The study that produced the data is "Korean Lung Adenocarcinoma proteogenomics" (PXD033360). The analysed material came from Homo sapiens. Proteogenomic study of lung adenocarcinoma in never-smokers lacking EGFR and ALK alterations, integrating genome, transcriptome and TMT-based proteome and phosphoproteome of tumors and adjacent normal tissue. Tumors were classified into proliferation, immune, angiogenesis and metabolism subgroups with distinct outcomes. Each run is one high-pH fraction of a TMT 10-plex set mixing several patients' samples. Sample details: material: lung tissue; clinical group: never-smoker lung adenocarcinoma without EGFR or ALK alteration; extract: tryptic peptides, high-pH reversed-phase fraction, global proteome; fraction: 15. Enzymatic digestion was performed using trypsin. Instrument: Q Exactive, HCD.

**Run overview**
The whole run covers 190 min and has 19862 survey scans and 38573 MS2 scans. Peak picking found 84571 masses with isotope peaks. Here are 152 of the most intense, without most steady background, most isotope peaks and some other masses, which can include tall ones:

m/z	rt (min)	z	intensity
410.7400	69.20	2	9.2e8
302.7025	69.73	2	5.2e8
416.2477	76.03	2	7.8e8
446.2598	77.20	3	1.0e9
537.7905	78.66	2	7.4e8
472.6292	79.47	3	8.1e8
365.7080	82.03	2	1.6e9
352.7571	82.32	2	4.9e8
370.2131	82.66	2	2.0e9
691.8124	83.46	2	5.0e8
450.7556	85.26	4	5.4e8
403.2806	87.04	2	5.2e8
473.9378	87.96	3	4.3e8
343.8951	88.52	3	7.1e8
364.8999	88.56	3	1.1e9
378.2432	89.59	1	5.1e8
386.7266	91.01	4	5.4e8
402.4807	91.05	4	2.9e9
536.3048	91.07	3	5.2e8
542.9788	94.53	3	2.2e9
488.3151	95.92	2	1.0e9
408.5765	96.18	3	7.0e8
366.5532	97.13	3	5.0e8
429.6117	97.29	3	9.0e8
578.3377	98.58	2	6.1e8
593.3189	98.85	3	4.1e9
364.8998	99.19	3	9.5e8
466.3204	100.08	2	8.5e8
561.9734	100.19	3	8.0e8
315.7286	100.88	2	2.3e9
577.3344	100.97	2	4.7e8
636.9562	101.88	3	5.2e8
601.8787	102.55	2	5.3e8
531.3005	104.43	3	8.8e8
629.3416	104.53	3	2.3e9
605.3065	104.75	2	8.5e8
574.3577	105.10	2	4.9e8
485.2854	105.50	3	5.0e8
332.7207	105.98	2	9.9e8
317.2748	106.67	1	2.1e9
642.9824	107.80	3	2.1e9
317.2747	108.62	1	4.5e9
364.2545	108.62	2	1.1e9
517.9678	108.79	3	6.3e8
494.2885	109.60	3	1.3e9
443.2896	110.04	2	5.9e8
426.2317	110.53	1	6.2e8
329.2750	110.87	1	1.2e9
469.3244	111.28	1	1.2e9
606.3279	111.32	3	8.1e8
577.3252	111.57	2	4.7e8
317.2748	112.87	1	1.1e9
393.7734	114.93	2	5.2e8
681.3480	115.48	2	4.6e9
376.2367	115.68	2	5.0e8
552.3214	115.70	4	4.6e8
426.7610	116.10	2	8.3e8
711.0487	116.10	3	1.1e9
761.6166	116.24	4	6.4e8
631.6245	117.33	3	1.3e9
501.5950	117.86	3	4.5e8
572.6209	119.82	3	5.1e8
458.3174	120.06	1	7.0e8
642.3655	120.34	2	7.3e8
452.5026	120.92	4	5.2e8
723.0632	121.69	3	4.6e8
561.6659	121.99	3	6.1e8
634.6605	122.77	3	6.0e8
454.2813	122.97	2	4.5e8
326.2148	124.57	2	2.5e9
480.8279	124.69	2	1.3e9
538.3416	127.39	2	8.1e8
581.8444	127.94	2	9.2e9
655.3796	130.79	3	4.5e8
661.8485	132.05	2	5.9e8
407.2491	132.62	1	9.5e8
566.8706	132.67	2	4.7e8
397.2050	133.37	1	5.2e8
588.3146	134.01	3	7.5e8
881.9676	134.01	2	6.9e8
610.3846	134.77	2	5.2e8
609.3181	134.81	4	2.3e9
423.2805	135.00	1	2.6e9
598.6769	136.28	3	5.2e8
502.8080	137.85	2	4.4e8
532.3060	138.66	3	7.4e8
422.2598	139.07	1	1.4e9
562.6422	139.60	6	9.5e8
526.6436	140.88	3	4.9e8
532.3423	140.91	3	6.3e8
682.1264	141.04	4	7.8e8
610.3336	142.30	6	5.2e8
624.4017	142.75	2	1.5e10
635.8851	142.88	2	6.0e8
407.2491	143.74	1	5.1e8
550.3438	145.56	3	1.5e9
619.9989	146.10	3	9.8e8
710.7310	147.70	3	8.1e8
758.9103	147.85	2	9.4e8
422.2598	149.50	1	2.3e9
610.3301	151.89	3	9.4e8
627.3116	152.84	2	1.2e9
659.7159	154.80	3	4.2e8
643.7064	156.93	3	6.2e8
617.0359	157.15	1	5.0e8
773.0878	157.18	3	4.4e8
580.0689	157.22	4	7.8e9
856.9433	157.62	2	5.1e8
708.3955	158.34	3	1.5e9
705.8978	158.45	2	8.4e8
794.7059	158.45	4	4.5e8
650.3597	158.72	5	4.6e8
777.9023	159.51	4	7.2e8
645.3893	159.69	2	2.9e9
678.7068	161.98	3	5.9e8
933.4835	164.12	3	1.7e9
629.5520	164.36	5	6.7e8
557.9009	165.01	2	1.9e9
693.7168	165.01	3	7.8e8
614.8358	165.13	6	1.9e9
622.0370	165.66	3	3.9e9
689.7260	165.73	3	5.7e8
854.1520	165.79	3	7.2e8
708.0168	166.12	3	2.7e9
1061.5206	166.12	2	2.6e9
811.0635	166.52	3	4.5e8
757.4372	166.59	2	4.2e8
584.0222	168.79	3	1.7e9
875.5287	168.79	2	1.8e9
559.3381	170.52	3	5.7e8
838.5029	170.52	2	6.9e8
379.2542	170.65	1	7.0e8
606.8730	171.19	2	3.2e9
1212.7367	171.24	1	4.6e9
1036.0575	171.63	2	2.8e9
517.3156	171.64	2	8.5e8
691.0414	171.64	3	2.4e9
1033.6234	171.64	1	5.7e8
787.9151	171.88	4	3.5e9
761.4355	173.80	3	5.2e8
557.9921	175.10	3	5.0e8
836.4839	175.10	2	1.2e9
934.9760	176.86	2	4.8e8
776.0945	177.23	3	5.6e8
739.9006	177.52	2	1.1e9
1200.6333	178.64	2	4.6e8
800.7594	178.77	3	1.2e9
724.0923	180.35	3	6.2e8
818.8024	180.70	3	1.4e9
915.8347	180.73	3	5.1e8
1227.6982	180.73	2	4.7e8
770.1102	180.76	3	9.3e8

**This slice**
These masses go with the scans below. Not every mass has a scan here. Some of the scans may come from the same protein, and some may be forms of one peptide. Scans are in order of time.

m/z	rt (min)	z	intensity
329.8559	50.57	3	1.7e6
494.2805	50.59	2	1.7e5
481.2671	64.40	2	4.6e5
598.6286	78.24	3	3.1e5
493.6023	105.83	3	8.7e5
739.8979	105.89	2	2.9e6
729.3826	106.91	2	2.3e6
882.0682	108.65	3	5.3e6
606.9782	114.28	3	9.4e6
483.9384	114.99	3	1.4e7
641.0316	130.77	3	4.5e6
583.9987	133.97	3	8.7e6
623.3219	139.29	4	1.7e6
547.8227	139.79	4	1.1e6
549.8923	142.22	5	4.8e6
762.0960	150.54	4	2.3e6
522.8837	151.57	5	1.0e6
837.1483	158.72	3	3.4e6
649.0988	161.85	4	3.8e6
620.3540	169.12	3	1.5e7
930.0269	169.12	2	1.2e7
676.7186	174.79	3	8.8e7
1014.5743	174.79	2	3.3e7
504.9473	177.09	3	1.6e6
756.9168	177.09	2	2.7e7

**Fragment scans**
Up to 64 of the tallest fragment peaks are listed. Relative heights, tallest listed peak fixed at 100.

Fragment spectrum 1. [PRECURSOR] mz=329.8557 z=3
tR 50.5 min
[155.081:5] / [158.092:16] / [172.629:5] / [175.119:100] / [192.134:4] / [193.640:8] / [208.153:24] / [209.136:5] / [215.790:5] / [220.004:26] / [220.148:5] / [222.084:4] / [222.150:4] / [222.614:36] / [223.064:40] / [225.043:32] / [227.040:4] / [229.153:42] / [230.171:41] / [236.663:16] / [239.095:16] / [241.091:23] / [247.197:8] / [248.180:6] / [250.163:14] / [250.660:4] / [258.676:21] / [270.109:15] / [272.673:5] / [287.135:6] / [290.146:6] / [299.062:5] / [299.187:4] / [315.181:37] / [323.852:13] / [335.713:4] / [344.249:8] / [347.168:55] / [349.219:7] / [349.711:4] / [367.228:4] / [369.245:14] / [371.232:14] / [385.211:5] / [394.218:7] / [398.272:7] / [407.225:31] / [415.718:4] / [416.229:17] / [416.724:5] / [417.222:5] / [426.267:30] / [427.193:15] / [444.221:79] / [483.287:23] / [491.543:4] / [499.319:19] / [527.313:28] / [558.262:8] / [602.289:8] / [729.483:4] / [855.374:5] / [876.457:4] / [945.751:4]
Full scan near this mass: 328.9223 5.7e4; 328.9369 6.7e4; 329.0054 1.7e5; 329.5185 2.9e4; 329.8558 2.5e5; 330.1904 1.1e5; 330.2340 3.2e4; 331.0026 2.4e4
Assignments:
155.081	internal PG
158.092	y1-NH3+
175.119	y1+
193.640	b1++
222.150	b2++
222.614	y4++
230.171	tag ion
270.109	internal PGD
272.673	b3++
290.146	y2+
323.852	prec-H2O+++
347.168	y3+
349.711	b5++
407.225	b6++
426.267	b2-NH3+
427.193	y4-NH3+
444.221	y4+
527.313	b3-NH3+
602.289	y6+
Proposed peptide: [TMT6plex]-RGTPGDR, probability 0.99

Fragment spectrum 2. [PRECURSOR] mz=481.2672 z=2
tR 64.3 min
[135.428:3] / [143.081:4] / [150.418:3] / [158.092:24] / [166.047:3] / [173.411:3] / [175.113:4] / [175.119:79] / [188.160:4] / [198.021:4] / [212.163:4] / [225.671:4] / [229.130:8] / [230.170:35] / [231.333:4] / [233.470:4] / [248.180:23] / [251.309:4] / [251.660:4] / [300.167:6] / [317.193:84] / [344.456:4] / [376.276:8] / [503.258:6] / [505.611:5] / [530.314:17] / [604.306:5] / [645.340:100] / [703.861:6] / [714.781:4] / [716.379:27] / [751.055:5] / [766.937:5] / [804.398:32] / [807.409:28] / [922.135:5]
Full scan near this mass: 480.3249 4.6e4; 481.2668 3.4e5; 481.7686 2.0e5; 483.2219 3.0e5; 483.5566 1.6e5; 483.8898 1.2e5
Assignments:
143.081	internal AA
158.092	y1-NH3+
175.119	y1+
229.130	y2-NH3+
230.170	tag ion
300.167	y3-NH3+
317.193	y3+
503.258	y5+
530.314	b4+
604.306	y6+
645.340	b5+
716.379	b6+
Proposed peptide: [TMT6plex]-GATADAAR, probability 0.90

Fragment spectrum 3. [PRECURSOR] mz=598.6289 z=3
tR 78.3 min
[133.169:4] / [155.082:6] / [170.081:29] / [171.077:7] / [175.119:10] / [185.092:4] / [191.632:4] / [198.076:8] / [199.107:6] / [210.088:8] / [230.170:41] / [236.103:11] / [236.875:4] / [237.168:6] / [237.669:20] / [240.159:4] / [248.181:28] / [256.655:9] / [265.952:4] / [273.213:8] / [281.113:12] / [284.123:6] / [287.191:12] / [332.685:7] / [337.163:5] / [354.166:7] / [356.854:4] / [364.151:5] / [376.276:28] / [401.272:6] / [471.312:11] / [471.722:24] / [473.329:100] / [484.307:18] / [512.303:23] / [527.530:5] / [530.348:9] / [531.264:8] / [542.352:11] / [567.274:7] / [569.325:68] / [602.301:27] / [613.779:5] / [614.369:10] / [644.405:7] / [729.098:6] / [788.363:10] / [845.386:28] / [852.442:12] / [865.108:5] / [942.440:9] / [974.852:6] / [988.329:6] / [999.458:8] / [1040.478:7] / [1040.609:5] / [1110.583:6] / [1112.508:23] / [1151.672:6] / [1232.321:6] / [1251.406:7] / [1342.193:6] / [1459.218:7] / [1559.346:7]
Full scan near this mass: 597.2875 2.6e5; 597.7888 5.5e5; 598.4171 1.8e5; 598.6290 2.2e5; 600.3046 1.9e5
Assignments:
175.119	y1+
230.170	tag ion
284.123	internal GP[Oxidation]P[Oxidation]
287.191	b1+
471.722	y10++
484.307	a3+
512.303	b3+
531.264	y5+
569.325	b4+
602.301	y6+
788.363	y8+
845.386	y9+
852.442	b7+
942.440	y10+
999.458	y11+
1112.508	y12+
Proposed peptide: [TMT6plex]-GPQGP[Oxidation]P[Oxidation]GPGGEAGNQGR, probability 0.90

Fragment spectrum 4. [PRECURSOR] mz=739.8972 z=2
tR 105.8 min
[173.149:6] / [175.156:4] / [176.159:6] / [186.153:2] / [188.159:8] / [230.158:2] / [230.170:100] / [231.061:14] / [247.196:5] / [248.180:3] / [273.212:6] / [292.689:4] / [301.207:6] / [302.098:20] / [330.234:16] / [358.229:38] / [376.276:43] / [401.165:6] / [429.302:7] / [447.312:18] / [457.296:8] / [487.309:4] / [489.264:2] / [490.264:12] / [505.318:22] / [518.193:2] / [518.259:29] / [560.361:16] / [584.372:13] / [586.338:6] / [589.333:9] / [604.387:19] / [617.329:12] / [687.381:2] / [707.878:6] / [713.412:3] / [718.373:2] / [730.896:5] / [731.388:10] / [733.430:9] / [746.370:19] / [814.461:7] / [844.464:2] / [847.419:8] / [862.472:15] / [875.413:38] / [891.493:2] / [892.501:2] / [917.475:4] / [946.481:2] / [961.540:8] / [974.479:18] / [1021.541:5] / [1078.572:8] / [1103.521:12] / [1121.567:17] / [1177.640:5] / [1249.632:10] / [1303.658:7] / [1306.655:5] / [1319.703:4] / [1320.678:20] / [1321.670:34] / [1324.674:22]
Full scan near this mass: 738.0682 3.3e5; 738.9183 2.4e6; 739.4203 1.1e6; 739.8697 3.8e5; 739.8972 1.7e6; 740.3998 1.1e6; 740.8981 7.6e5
Assignments:
230.170	tag ion
330.234	a1+
358.229	b1+
376.276	y1+
487.309	y2-H2O+
490.264	a2+
505.318	y2+
518.193	internal C[Carbamidomethyl]VEE
518.259	b2+
589.333	a3+
604.387	y3+
617.329	b3+
718.373	a4+
730.896	prec-H2O++
731.388	prec-NH3++
733.430	y4+
746.370	b4+
844.464	y5-H2O+
847.419	a5+
862.472	y5+
875.413	b5+
946.481	a6+
961.540	y6+
974.479	b6+
1103.521	b7+
1121.567	y7+
Proposed peptide: [TMT6plex]-QC[Carbamidomethyl]VEEVEK[TMT6plex], probability 0.99

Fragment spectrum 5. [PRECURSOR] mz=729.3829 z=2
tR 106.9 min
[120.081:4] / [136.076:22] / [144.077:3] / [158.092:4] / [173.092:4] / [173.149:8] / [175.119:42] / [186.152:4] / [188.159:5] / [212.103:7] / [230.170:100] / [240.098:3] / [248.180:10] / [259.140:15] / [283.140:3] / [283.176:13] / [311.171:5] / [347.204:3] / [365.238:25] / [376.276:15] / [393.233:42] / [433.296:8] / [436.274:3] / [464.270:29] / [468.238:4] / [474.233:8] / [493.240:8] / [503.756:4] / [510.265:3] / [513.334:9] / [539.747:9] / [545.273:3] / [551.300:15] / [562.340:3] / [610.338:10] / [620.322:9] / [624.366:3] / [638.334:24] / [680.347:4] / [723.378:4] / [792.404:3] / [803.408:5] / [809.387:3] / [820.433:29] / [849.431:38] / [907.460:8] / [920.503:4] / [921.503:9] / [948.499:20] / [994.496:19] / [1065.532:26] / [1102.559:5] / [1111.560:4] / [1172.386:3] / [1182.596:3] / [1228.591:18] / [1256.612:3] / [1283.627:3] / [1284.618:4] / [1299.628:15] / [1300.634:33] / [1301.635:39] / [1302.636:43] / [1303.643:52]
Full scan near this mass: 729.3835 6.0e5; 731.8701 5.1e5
Assignments: no assignments
Proposed peptide: unidentified

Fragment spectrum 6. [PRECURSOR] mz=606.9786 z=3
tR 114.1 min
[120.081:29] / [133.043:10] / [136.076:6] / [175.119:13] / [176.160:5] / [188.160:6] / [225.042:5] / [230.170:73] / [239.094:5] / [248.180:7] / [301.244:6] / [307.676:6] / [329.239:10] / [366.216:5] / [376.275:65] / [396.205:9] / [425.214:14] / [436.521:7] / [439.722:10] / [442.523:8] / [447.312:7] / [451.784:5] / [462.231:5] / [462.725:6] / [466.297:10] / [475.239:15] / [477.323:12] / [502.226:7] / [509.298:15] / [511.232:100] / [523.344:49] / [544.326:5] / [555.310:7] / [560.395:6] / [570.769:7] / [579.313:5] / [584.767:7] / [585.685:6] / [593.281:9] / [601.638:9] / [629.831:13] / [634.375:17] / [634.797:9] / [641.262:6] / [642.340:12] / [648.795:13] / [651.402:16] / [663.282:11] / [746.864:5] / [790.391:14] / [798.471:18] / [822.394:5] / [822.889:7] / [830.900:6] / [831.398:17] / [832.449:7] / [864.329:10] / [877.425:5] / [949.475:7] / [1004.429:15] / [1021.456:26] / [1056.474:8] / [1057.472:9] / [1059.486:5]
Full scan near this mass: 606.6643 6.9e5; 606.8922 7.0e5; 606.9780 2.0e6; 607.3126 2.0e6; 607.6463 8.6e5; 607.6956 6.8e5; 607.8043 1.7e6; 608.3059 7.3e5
Assignments:
120.081	imm F
133.043	imm C(cam)
230.170	tag ion
376.275	y1+
502.226	b7-H2O++
511.232	b7++
523.344	y2+
555.310	b3-NH3+
584.767	b8++
634.375	y3-NH3+
642.340	b4-NH3+
648.795	b9++
651.402	y3+
798.471	y4+
1004.429	b7-NH3+
1021.456	b7+
Proposed peptide: [TMT6plex]-REGSC[Carbamidomethyl]SDFQFK[TMT6plex], probability 0.90

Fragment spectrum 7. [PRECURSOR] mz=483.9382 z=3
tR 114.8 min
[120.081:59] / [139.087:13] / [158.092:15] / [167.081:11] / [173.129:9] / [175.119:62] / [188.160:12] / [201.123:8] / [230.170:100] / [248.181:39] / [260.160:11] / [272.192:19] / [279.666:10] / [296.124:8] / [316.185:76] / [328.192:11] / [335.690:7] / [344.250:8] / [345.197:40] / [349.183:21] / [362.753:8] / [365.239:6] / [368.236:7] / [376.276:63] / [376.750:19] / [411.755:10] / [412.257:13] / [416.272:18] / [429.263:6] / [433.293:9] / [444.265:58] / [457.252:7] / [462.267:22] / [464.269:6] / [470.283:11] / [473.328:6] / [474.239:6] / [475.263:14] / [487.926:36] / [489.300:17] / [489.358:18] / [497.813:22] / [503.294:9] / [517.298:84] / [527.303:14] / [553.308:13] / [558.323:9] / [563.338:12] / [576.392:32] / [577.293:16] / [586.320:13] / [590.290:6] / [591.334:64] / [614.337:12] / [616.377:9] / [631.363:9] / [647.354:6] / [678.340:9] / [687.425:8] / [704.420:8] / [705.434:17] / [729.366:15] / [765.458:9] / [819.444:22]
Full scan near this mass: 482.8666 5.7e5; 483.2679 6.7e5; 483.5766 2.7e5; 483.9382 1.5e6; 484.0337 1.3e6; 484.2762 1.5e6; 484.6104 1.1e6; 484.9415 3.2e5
Assignments:
120.081	imm F
158.092	y1-NH3+
175.119	y1+
230.170	tag ion
316.185	y6++
345.197	b1+
416.272	a2+
444.265	b2+
470.283	y4-NH3+
527.303	y5-NH3+
553.308	y10++
563.338	a3+
591.334	b3+
614.337	y6-NH3+
631.363	y6+
704.420	b4+
729.366	y7-NH3+
819.444	b5+
Proposed peptide: [TMT6plex]-DVFIDSGGVRR, probability 0.99

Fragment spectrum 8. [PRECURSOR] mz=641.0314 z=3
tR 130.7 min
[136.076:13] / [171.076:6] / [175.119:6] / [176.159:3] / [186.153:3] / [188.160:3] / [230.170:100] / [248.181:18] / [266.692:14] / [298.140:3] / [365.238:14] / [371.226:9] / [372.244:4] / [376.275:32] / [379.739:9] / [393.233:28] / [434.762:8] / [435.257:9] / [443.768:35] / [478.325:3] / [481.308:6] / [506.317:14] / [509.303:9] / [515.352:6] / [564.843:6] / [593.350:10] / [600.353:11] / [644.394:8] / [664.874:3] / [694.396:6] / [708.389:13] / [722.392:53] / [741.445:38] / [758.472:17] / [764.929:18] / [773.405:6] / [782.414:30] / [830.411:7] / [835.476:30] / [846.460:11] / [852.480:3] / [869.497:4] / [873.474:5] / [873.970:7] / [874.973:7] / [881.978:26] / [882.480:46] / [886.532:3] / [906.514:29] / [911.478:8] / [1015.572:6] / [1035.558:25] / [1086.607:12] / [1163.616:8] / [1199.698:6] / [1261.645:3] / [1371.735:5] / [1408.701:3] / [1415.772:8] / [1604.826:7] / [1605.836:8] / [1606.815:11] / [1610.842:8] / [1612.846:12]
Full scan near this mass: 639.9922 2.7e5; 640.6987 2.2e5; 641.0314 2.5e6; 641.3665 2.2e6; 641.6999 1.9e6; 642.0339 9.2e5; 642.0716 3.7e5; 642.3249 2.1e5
Assignments:
136.076	imm Y
230.170	tag ion
266.692	y2++
365.238	a1+
371.226	y4-NH3++
376.275	y1+
379.739	y4++
393.233	b1+
434.762	y5-H2O++
435.257	y5-NH3++
443.768	y5++
478.325	a2+
506.317	b2+
515.352	y2-NH3+
593.350	b3+
600.353	y8++
644.394	y3-NH3+
664.874	y9++
694.396	a4+
708.389	y10++
722.392	b4+
741.445	y4-NH3+
758.472	y4+
764.929	y11++
773.405	b11++
835.476	b5+
869.497	y5-NH3+
886.532	y5+
906.514	b6+
1015.572	y6+
1035.558	b7+
1086.607	y7+
1163.616	b8+
1199.698	y8+
1415.772	y10+
Proposed peptide: [TMT6plex]-YLSELAEQPERK[TMT6plex], probability 0.99

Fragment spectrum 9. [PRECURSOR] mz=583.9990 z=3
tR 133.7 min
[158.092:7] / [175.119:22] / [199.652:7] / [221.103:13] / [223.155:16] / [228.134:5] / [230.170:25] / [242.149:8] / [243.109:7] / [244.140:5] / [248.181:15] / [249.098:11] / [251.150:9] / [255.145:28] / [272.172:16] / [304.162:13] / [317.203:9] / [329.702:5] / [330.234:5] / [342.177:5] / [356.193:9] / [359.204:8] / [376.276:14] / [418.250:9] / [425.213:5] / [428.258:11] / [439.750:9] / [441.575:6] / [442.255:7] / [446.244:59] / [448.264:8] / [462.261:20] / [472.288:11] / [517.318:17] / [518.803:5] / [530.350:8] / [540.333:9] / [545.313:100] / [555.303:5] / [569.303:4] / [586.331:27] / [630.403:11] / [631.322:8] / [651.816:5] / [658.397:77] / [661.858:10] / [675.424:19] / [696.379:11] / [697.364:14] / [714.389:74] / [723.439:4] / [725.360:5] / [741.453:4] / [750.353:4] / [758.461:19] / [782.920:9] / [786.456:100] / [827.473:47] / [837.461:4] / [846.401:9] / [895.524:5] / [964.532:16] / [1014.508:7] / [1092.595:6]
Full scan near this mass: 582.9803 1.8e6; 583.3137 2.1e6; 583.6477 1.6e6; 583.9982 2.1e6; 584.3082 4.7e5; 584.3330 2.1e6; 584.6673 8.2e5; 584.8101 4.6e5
Assignments:
158.092	y1-NH3+
175.119	y1+
223.155	internal HI-CO
228.134	y4-NH3++
230.170	tag ion
242.149	internal LQ
243.109	internal QN
251.150	internal HI
255.145	y2-NH3+
272.172	y2+
317.203	b1+
342.177	y3-NH3+
356.193	internal IQN
359.204	y3+
418.250	a2+
446.244	b2+
462.261	b6++
472.288	y4+
517.318	a3+
518.803	b7++
545.313	b3+
569.303	y5-NH3+
586.331	y5+
630.403	a4+
658.397	b4+
696.379	y6-H2O+
697.364	y6-NH3+
714.389	y6+
758.461	a5+
786.456	b5+
827.473	y7+
964.532	y8+
1092.595	y9+
Proposed peptide: [TMT6plex]-SEVLQHIQNLSPR, probability 0.99

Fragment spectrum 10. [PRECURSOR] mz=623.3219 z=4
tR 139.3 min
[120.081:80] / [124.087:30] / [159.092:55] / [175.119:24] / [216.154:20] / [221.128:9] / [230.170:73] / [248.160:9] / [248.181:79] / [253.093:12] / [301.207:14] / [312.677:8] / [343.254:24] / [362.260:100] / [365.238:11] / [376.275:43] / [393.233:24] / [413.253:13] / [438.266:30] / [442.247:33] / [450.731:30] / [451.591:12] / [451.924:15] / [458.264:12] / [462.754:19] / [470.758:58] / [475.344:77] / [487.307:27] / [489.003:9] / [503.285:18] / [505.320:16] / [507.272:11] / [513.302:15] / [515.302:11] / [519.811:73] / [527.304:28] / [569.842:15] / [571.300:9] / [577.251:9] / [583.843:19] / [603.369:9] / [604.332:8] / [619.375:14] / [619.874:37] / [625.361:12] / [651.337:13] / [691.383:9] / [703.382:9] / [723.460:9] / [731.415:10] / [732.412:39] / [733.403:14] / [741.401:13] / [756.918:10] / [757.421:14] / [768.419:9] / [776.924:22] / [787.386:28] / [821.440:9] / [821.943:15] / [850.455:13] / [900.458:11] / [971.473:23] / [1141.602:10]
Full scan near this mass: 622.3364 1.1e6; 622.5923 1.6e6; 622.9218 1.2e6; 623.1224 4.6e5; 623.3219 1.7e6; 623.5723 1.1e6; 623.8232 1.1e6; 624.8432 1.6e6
Assignments:
120.081	imm F
159.092	imm W
175.119	y1+
230.170	tag ion
301.207	b1+
312.677	b3++
438.266	b2+
450.731	b5++
507.272	b6++
571.300	b7++
577.251	y4+
787.386	y6+
900.458	b5+
971.473	y8+
1141.602	b7+
Proposed peptide: [TMT6plex]-AHWFEIQHIQPSPLQC[Carbamidomethyl]NR, probability 0.99

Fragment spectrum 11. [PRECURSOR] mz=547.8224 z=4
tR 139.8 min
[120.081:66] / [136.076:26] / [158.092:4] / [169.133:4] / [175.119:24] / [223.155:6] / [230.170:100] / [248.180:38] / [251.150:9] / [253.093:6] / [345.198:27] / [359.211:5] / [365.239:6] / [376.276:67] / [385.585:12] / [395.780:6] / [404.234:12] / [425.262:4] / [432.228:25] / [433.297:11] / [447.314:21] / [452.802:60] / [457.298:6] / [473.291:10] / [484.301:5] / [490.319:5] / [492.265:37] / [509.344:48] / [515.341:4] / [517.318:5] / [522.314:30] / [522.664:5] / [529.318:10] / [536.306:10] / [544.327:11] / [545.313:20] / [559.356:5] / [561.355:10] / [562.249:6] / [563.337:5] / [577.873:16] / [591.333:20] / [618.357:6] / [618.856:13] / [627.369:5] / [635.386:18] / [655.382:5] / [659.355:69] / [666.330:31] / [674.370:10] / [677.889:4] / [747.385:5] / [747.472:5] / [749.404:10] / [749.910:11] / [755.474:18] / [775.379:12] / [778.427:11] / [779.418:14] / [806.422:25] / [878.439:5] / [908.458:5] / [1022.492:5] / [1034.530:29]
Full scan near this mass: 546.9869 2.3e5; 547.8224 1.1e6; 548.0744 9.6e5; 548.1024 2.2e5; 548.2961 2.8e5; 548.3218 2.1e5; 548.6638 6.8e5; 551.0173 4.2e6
Assignments:
120.081	imm F
223.155	internal HI-CO
230.170	tag ion
251.150	internal HI
253.093	internal DH
345.198	b1+
376.276	y1+
385.585	y6+++
395.780	y3++
404.234	a2+
432.228	b2+
452.802	y4++
509.344	y5++
517.318	a3+
545.313	b3+
577.873	y6++
635.386	y7++
659.355	b4+
778.427	a5+
806.422	b5+
1034.530	b7+
Proposed peptide: [TMT6plex]-DSINFLDHINGK[TMT6plex]K[TMT6plex], probability 0.98

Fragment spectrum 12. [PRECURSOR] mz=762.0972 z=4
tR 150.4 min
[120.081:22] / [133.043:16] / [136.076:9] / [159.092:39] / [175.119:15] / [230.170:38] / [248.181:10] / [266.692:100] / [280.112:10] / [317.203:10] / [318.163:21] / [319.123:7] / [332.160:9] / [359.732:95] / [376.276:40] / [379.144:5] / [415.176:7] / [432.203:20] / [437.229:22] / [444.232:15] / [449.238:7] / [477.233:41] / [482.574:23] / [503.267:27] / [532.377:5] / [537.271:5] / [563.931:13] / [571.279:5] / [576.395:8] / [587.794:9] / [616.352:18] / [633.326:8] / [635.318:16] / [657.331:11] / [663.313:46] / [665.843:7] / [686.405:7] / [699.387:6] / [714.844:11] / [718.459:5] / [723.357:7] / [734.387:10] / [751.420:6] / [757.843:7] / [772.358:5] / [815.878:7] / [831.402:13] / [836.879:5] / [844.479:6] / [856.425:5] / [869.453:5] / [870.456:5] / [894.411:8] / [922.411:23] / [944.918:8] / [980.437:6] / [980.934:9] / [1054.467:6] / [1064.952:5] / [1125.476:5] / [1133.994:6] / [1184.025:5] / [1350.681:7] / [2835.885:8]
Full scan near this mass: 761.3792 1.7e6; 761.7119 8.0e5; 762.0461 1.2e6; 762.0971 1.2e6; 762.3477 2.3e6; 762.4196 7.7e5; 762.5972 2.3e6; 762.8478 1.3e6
Assignments:
120.081	imm F
133.043	imm C(cam)
159.092	imm W
175.119	y1+
230.170	tag ion
317.203	b1+
379.144	internal C[Carbamidomethyl]FA
415.176	y3-NH3+
432.203	y3+
437.229	y6++
444.232	y10+++
449.238	a2+
477.233	b2+
482.574	y11+++
537.271	y8++
563.931	y13+++
571.279	y4-NH3+
587.794	y9++
635.318	a3+
657.331	y10-NH3++
663.313	b3+
665.843	y10++
714.844	y11-NH3++
723.357	y11++
757.843	prec-NH3++++
772.358	y12-NH3++
836.879	y13-NH3++
856.425	y6-NH3+
894.411	a5+
922.411	b5+
944.918	y15-NH3++
980.437	y16-NH3++
980.934	y16-NH3++ isotope
1133.994	y18-NH3++
Proposed peptide: [TMT6plex]-SC[Carbamidomethyl]WVC[Carbamidomethyl]FATDEDDRTAEWVRPC[Carbamidomethyl]R, probability 0.99

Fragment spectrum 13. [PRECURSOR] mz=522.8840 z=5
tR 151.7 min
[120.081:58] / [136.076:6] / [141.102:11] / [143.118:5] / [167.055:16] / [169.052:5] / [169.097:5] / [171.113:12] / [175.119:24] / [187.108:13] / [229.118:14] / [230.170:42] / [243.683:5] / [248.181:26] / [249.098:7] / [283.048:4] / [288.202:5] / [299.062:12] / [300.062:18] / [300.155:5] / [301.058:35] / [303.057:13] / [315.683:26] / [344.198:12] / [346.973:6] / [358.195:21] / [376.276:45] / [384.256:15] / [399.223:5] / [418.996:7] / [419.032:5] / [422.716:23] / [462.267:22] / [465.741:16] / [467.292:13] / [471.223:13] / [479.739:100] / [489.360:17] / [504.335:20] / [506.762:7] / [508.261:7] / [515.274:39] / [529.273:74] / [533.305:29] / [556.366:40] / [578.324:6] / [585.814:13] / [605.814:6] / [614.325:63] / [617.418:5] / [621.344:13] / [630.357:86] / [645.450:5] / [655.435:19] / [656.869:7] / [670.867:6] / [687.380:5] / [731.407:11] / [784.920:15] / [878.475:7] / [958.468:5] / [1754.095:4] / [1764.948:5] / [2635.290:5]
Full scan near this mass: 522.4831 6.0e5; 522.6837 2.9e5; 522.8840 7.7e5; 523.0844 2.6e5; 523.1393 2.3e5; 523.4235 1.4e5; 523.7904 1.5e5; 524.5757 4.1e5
Assignments:
120.081	imm F
175.119	y1+
230.170	tag ion
288.202	y2+
315.683	y6++
399.223	internal GLLD
462.267	y4+
533.305	y5+
578.324	b3-CH4SO+
614.325	a3+
630.357	y6+
731.407	y7+
878.475	y8+
958.468	b6-CH4SO+
Proposed peptide: [TMT6plex]-HM[Oxidation]QHENVIGLLDVFTPASSLR as its M+1 isotope, probability 0.70 or other, probability 0.30

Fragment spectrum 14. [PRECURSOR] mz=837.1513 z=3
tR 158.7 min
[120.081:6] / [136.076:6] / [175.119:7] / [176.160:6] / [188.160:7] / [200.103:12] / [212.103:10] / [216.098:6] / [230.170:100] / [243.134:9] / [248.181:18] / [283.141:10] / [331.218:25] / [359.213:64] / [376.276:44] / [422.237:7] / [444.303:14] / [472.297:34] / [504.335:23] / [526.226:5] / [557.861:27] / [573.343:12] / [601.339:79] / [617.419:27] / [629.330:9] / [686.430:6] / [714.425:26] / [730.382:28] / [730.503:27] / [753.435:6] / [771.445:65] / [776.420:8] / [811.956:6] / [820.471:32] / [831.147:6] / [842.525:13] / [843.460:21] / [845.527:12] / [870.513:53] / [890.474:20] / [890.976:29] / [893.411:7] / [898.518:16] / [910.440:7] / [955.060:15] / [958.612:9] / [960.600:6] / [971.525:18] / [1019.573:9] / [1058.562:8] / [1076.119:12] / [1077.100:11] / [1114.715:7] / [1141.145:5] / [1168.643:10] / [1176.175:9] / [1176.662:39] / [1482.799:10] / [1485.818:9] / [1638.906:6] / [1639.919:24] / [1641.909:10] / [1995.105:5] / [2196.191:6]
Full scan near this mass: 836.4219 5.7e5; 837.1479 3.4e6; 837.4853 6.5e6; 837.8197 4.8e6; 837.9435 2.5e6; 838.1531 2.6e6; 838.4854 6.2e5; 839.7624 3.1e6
Assignments:
200.103	internal AQ
212.103	internal PN
230.170	tag ion
243.134	internal IE
283.141	internal PNA
331.218	a1+
359.213	b1+
376.276	y1+
444.303	a2+
472.297	b2+
504.335	y2+
526.226	internal PNAQD
557.861	y7++
573.343	a3+
601.339	b3+
617.419	y3+
686.430	a4+
714.425	b4+
730.503	y4+
753.435	b5-H2O+
771.445	b5+
776.420	b12++
811.956	y12-NH3++
820.471	y12++
831.147	prec-H2O+++
845.527	y5+
870.513	b6+
890.474	b14++
890.976	b14++ isotope
898.518	y14++
955.060	y15++
958.612	y6+
1019.573	y16++
1076.119	y17++
1114.715	y7+
1639.919	y12+
Proposed peptide: [TMT6plex]-EIEIGVPNAQDRLDILQK[TMT6plex], probability 0.99

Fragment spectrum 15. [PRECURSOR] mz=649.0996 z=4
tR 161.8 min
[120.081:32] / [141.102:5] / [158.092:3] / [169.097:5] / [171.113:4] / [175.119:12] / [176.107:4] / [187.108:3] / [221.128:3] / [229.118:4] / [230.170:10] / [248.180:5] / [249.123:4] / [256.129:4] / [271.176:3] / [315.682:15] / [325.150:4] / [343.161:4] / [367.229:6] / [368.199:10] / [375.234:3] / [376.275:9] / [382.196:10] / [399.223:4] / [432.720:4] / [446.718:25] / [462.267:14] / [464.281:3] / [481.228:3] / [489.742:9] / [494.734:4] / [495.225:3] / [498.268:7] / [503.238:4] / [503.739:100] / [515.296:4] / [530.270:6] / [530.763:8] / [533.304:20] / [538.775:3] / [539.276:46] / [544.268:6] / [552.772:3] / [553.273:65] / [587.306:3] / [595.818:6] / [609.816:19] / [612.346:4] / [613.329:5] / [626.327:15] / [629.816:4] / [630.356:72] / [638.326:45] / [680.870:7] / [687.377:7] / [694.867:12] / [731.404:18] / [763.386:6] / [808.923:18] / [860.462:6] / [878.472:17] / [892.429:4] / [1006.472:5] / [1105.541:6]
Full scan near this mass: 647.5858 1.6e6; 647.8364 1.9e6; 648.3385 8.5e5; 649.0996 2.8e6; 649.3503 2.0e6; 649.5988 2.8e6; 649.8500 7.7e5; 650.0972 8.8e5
Assignments:
120.081	imm F
141.102	internal PA-CO
158.092	y1-NH3+
169.097	internal PA
171.113	internal IG
175.119	y1+
221.128	internal FT-CO
229.118	internal LD
230.170	tag ion
249.123	internal FT
256.129	internal PAS
271.176	y2-NH3+
315.682	y6++
325.150	internal ENV-H2O
343.161	internal ENV
367.229	b1+
375.234	y3+
382.196	b4++
399.223	internal GLLD
446.718	b5++
462.267	y4+
494.734	b6-H2O++
495.225	b6-NH3++
498.268	b2+
503.739	b6++
515.296	y5-H2O+
533.304	y5+
544.268	b7-H2O++
553.273	b7++
609.816	b8++
612.346	y6-H2O+
613.329	y6-NH3+
626.327	b3+
629.816	b9-NH3++
630.356	y6+
638.326	b9++
694.867	b10++
731.404	y7+
763.386	b4+
808.923	b12++
860.462	y8-H2O+
878.472	y8+
892.429	b5+
1006.472	b6+
1105.541	b7+
Proposed peptide: [TMT6plex]-HMQHENVIGLLDVFTPASSLR, probability 0.99

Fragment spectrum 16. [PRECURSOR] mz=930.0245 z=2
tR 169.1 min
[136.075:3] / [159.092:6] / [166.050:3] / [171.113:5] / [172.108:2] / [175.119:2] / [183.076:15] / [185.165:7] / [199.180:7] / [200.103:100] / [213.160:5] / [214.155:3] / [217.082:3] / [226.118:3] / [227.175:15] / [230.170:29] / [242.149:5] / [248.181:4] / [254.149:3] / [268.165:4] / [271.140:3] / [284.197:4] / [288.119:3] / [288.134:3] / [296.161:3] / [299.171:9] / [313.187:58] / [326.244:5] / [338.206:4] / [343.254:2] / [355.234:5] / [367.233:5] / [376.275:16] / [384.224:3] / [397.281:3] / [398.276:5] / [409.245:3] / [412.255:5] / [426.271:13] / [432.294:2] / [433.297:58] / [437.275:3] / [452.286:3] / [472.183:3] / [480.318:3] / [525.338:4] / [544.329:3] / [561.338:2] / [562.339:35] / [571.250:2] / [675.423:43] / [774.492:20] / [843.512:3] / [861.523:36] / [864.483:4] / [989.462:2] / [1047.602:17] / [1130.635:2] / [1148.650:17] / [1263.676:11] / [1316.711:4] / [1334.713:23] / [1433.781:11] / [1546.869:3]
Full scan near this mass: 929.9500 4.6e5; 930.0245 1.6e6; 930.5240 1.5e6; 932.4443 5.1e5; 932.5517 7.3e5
Assignments:
159.092	imm W
171.113	internal VA
172.108	a2+
183.076	b2-NH3+
185.165	internal LV-CO
199.180	internal IL-CO
200.103	b2+
213.160	internal LV
214.155	internal QI-CO
217.082	internal DT
227.175	internal IL
230.170	tag ion
242.149	internal QI
284.197	internal LVA
288.119	internal ADT
288.134	internal TW
296.161	b3-NH3+
313.187	b3+
326.244	internal ILV
355.234	internal QIL
376.275	y1+
397.281	internal ILVA
398.276	a4+
409.245	b4-NH3+
426.271	b4+
433.297	y2+
525.338	b5+
544.329	y3-H2O+
562.339	y3+
675.423	y4+
774.492	y5+
843.512	y6-H2O+
861.523	y6+
1047.602	y7+
1130.635	y8-H2O+
1148.650	y8+
1263.676	y9+
1316.711	y10-H2O+
1334.713	y10+
1433.781	y11+
1546.869	y12+
Proposed peptide: AQILVADTWSVLEGK[TMT6plex], probability 0.99

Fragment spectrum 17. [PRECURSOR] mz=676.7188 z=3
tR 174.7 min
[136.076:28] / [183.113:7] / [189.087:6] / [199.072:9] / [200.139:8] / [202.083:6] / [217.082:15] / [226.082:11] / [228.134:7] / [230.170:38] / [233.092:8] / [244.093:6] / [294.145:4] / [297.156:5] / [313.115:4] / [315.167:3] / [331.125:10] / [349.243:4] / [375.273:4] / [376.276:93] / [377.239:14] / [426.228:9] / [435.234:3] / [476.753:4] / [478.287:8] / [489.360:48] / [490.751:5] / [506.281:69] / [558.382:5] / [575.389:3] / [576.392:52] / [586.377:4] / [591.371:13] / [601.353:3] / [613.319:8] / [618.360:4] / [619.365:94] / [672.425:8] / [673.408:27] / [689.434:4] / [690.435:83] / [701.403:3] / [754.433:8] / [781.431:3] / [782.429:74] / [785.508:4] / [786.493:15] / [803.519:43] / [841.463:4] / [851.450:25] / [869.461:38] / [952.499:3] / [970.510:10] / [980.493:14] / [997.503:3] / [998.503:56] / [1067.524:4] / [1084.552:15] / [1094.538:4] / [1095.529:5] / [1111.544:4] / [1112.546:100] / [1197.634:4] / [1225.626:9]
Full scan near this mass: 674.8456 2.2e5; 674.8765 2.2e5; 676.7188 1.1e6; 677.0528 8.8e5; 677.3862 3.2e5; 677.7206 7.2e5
Assignments:
136.076	imm Y
189.087	internal SE-CO
199.072	internal SE-H2O
200.139	internal NI-CO
202.083	internal NS
217.082	internal SE
226.082	internal EN-H2O
228.134	internal NI
230.170	tag ion
244.093	internal EN
297.156	internal LNS-H2O
313.115	internal SEN-H2O
315.167	internal LNS
331.125	internal SEN
349.243	a1+
376.276	y1+
377.239	b1+
478.287	a2+
489.360	y2+
506.281	b2+
558.382	y3-H2O+
576.392	y3+
591.371	a3+
601.353	b3-H2O+
619.365	b3+
672.425	y4-H2O+
673.408	y4-NH3+
690.435	y4+
754.433	a4+
782.429	b4+
785.508	y5-H2O+
786.493	y5-NH3+
803.519	y5+
841.463	a5+
851.450	b5-H2O+
869.461	b5+
970.510	a6+
980.493	b6-H2O+
998.503	b6+
1084.552	a7+
1094.538	b7-H2O+
1095.529	b7-NH3+
1112.546	b7+
1197.634	a8+
1225.626	b8+
Proposed peptide: [TMT6plex]-FEIYSENILNSLK[TMT6plex], probability 0.99

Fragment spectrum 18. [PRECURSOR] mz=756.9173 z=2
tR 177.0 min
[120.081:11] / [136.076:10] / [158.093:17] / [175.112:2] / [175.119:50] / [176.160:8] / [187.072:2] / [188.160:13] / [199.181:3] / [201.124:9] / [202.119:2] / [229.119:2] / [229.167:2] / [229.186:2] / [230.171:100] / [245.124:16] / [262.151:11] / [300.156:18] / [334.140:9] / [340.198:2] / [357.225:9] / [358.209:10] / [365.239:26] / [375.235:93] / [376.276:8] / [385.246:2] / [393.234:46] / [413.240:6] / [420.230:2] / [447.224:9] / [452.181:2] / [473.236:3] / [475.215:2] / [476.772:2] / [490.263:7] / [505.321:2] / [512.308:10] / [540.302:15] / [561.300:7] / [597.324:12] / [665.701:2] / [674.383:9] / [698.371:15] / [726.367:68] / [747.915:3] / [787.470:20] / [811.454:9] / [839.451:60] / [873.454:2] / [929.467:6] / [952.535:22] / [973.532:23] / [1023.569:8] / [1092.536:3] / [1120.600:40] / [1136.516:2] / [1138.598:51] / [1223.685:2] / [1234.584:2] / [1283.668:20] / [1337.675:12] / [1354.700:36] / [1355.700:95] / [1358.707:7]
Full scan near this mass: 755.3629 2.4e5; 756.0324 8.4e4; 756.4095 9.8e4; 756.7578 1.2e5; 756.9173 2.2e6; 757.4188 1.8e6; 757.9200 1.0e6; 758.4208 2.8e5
Assignments:
120.081	imm F
136.076	imm Y
158.093	y1-NH3+
175.119	y1+
187.072	internal GE
201.124	internal LS
229.119	internal DL
230.171	tag ion
245.124	y2-NH3+
262.151	y2+
300.156	internal GEL
334.140	internal FGE
357.225	y3-H2O+
358.209	y3-NH3+
365.239	a1+
375.235	y3+
393.234	b1+
413.240	internal GELL
447.224	internal FGEL
473.236	y4-NH3+
490.263	y4+
512.308	a2+
540.302	b2+
561.300	y5+
597.324	b3+
674.383	y6+
698.371	a4+
726.367	b4+
747.915	prec-H2O++
787.470	y7+
811.454	a5+
839.451	b5+
952.535	b6+
973.532	y9+
1023.569	b7+
1120.600	y10+
1138.598	b8+
Proposed peptide: [TMT6plex]-YFGELLADLSR, probability 0.99

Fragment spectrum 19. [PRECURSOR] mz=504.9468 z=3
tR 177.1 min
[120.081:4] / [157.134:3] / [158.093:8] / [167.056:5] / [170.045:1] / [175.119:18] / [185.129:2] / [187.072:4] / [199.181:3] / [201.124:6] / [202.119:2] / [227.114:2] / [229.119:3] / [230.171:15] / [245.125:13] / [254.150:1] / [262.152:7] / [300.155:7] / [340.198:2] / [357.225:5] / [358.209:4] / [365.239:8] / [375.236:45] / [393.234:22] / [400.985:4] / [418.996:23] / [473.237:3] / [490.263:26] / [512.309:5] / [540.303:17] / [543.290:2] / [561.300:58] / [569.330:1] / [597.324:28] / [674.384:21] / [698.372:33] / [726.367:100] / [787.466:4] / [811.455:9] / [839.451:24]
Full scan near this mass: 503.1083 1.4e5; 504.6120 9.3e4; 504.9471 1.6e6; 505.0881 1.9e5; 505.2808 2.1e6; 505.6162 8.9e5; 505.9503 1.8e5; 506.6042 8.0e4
Same neutral mass as scan 18, at another charge and at about the same time. Recurring here: scan 18's b5+, y1+, y2+, y3+, y4+, y5+, y6+ and y7+.
Assignments:
120.081	imm F
157.134	internal LA-CO
158.093	y1-NH3+
175.119	y1+
185.129	internal LA
187.072	internal GE
201.124	internal LS
229.119	internal DL
230.171	tag ion
245.125	y2-NH3+
262.152	y2+
300.155	internal GEL
357.225	y3-H2O+
358.209	y3-NH3+
365.239	a1+
375.236	y3+
393.234	b1+
473.237	y4-NH3+
490.263	y4+
512.309	a2+
540.303	b2+
543.290	y5-H2O+
561.300	y5+
569.330	a3+
597.324	b3+
674.384	y6+
698.372	a4+
726.367	b4+
787.466	y7+
811.455	a5+
839.451	b5+
Proposed peptide: [TMT6plex]-YFGELLADLSR, probability 0.99

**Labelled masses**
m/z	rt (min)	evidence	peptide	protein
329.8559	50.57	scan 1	[TMT6plex]-RGTPGDR	COL6A6
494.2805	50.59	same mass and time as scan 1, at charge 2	[TMT6plex]-RGTPGDR	COL6A6
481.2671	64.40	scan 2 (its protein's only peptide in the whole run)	[TMT6plex]-GATADAAR	ITPRIP (rests on one peptide)
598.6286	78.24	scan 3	[TMT6plex]-GPQGP[Oxidation]P[Oxidation]GPGGEAGNQGR	COL6A6
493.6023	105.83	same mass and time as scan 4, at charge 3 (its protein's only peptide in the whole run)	[TMT6plex]-QC[Carbamidomethyl]VEEVEK[TMT6plex]	ABR (rests on one peptide)
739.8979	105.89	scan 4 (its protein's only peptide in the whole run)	[TMT6plex]-QC[Carbamidomethyl]VEEVEK[TMT6plex]	ABR (rests on one peptide)
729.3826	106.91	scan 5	unknown	-
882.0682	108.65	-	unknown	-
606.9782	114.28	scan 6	[TMT6plex]-REGSC[Carbamidomethyl]SDFQFK[TMT6plex]	POF1B
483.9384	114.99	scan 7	[TMT6plex]-DVFIDSGGVRR	QNG1
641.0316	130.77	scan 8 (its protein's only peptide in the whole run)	[TMT6plex]-YLSELAEQPERK[TMT6plex]	KAT8 (rests on one peptide)
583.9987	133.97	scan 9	[TMT6plex]-SEVLQHIQNLSPR	COL6A6
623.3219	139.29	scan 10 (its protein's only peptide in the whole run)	[TMT6plex]-AHWFEIQHIQPSPLQC[Carbamidomethyl]NR	RNASE6 (rests on one peptide)
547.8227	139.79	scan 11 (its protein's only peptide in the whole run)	[TMT6plex]-DSINFLDHINGK[TMT6plex]K[TMT6plex]	ZMAT2 (rests on one peptide)
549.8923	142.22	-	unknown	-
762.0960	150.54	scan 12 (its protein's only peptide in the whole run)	[TMT6plex]-SC[Carbamidomethyl]WVC[Carbamidomethyl]FATDEDDRTAEWVRPC[Carbamidomethyl]R	MARCHF5 (rests on one peptide)
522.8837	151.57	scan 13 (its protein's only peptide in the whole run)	[TMT6plex]-HM[Oxidation]QHENVIGLLDVFTPASSLR as its M+1 isotope (uncertain)	MAPK13, if the peptide is right (rests on one peptide)
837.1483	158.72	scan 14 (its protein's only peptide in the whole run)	[TMT6plex]-EIEIGVPNAQDRLDILQK[TMT6plex]	AFG2A (rests on one peptide)
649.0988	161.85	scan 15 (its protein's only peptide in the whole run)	[TMT6plex]-HMQHENVIGLLDVFTPASSLR	MAPK13 (rests on one peptide)
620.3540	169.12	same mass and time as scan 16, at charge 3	AQILVADTWSVLEGK[TMT6plex]	QNG1
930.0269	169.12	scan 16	AQILVADTWSVLEGK[TMT6plex]	QNG1
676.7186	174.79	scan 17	[TMT6plex]-FEIYSENILNSLK[TMT6plex]	COL6A6
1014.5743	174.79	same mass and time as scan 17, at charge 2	[TMT6plex]-FEIYSENILNSLK[TMT6plex]	COL6A6
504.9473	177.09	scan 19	[TMT6plex]-YFGELLADLSR	POF1B
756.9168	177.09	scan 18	[TMT6plex]-YFGELLADLSR	POF1B

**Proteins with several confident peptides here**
- Scans 1, 3, 9 and 17: 4 peptides of Collagen alpha-6(VI) chain (COL6A6, A6NMZ7). These scans cover residues 290-302, 1254-1266, 1496-1502 and 1603-1619 of its 2263 residues.
- Scans 6, 18 and 19: 2 peptides of Protein POF1B (POF1B, Q8WVV4). These scans cover residues 256-266 and 492-502 of its 589 residues.
- Scans 7 and 16: 2 peptides of Queuosine 5'-phosphate N-glycosylase/hydrolase (QNG1, Q5T6V5). These scans cover residues 20-30 and 209-223 of its 341 residues.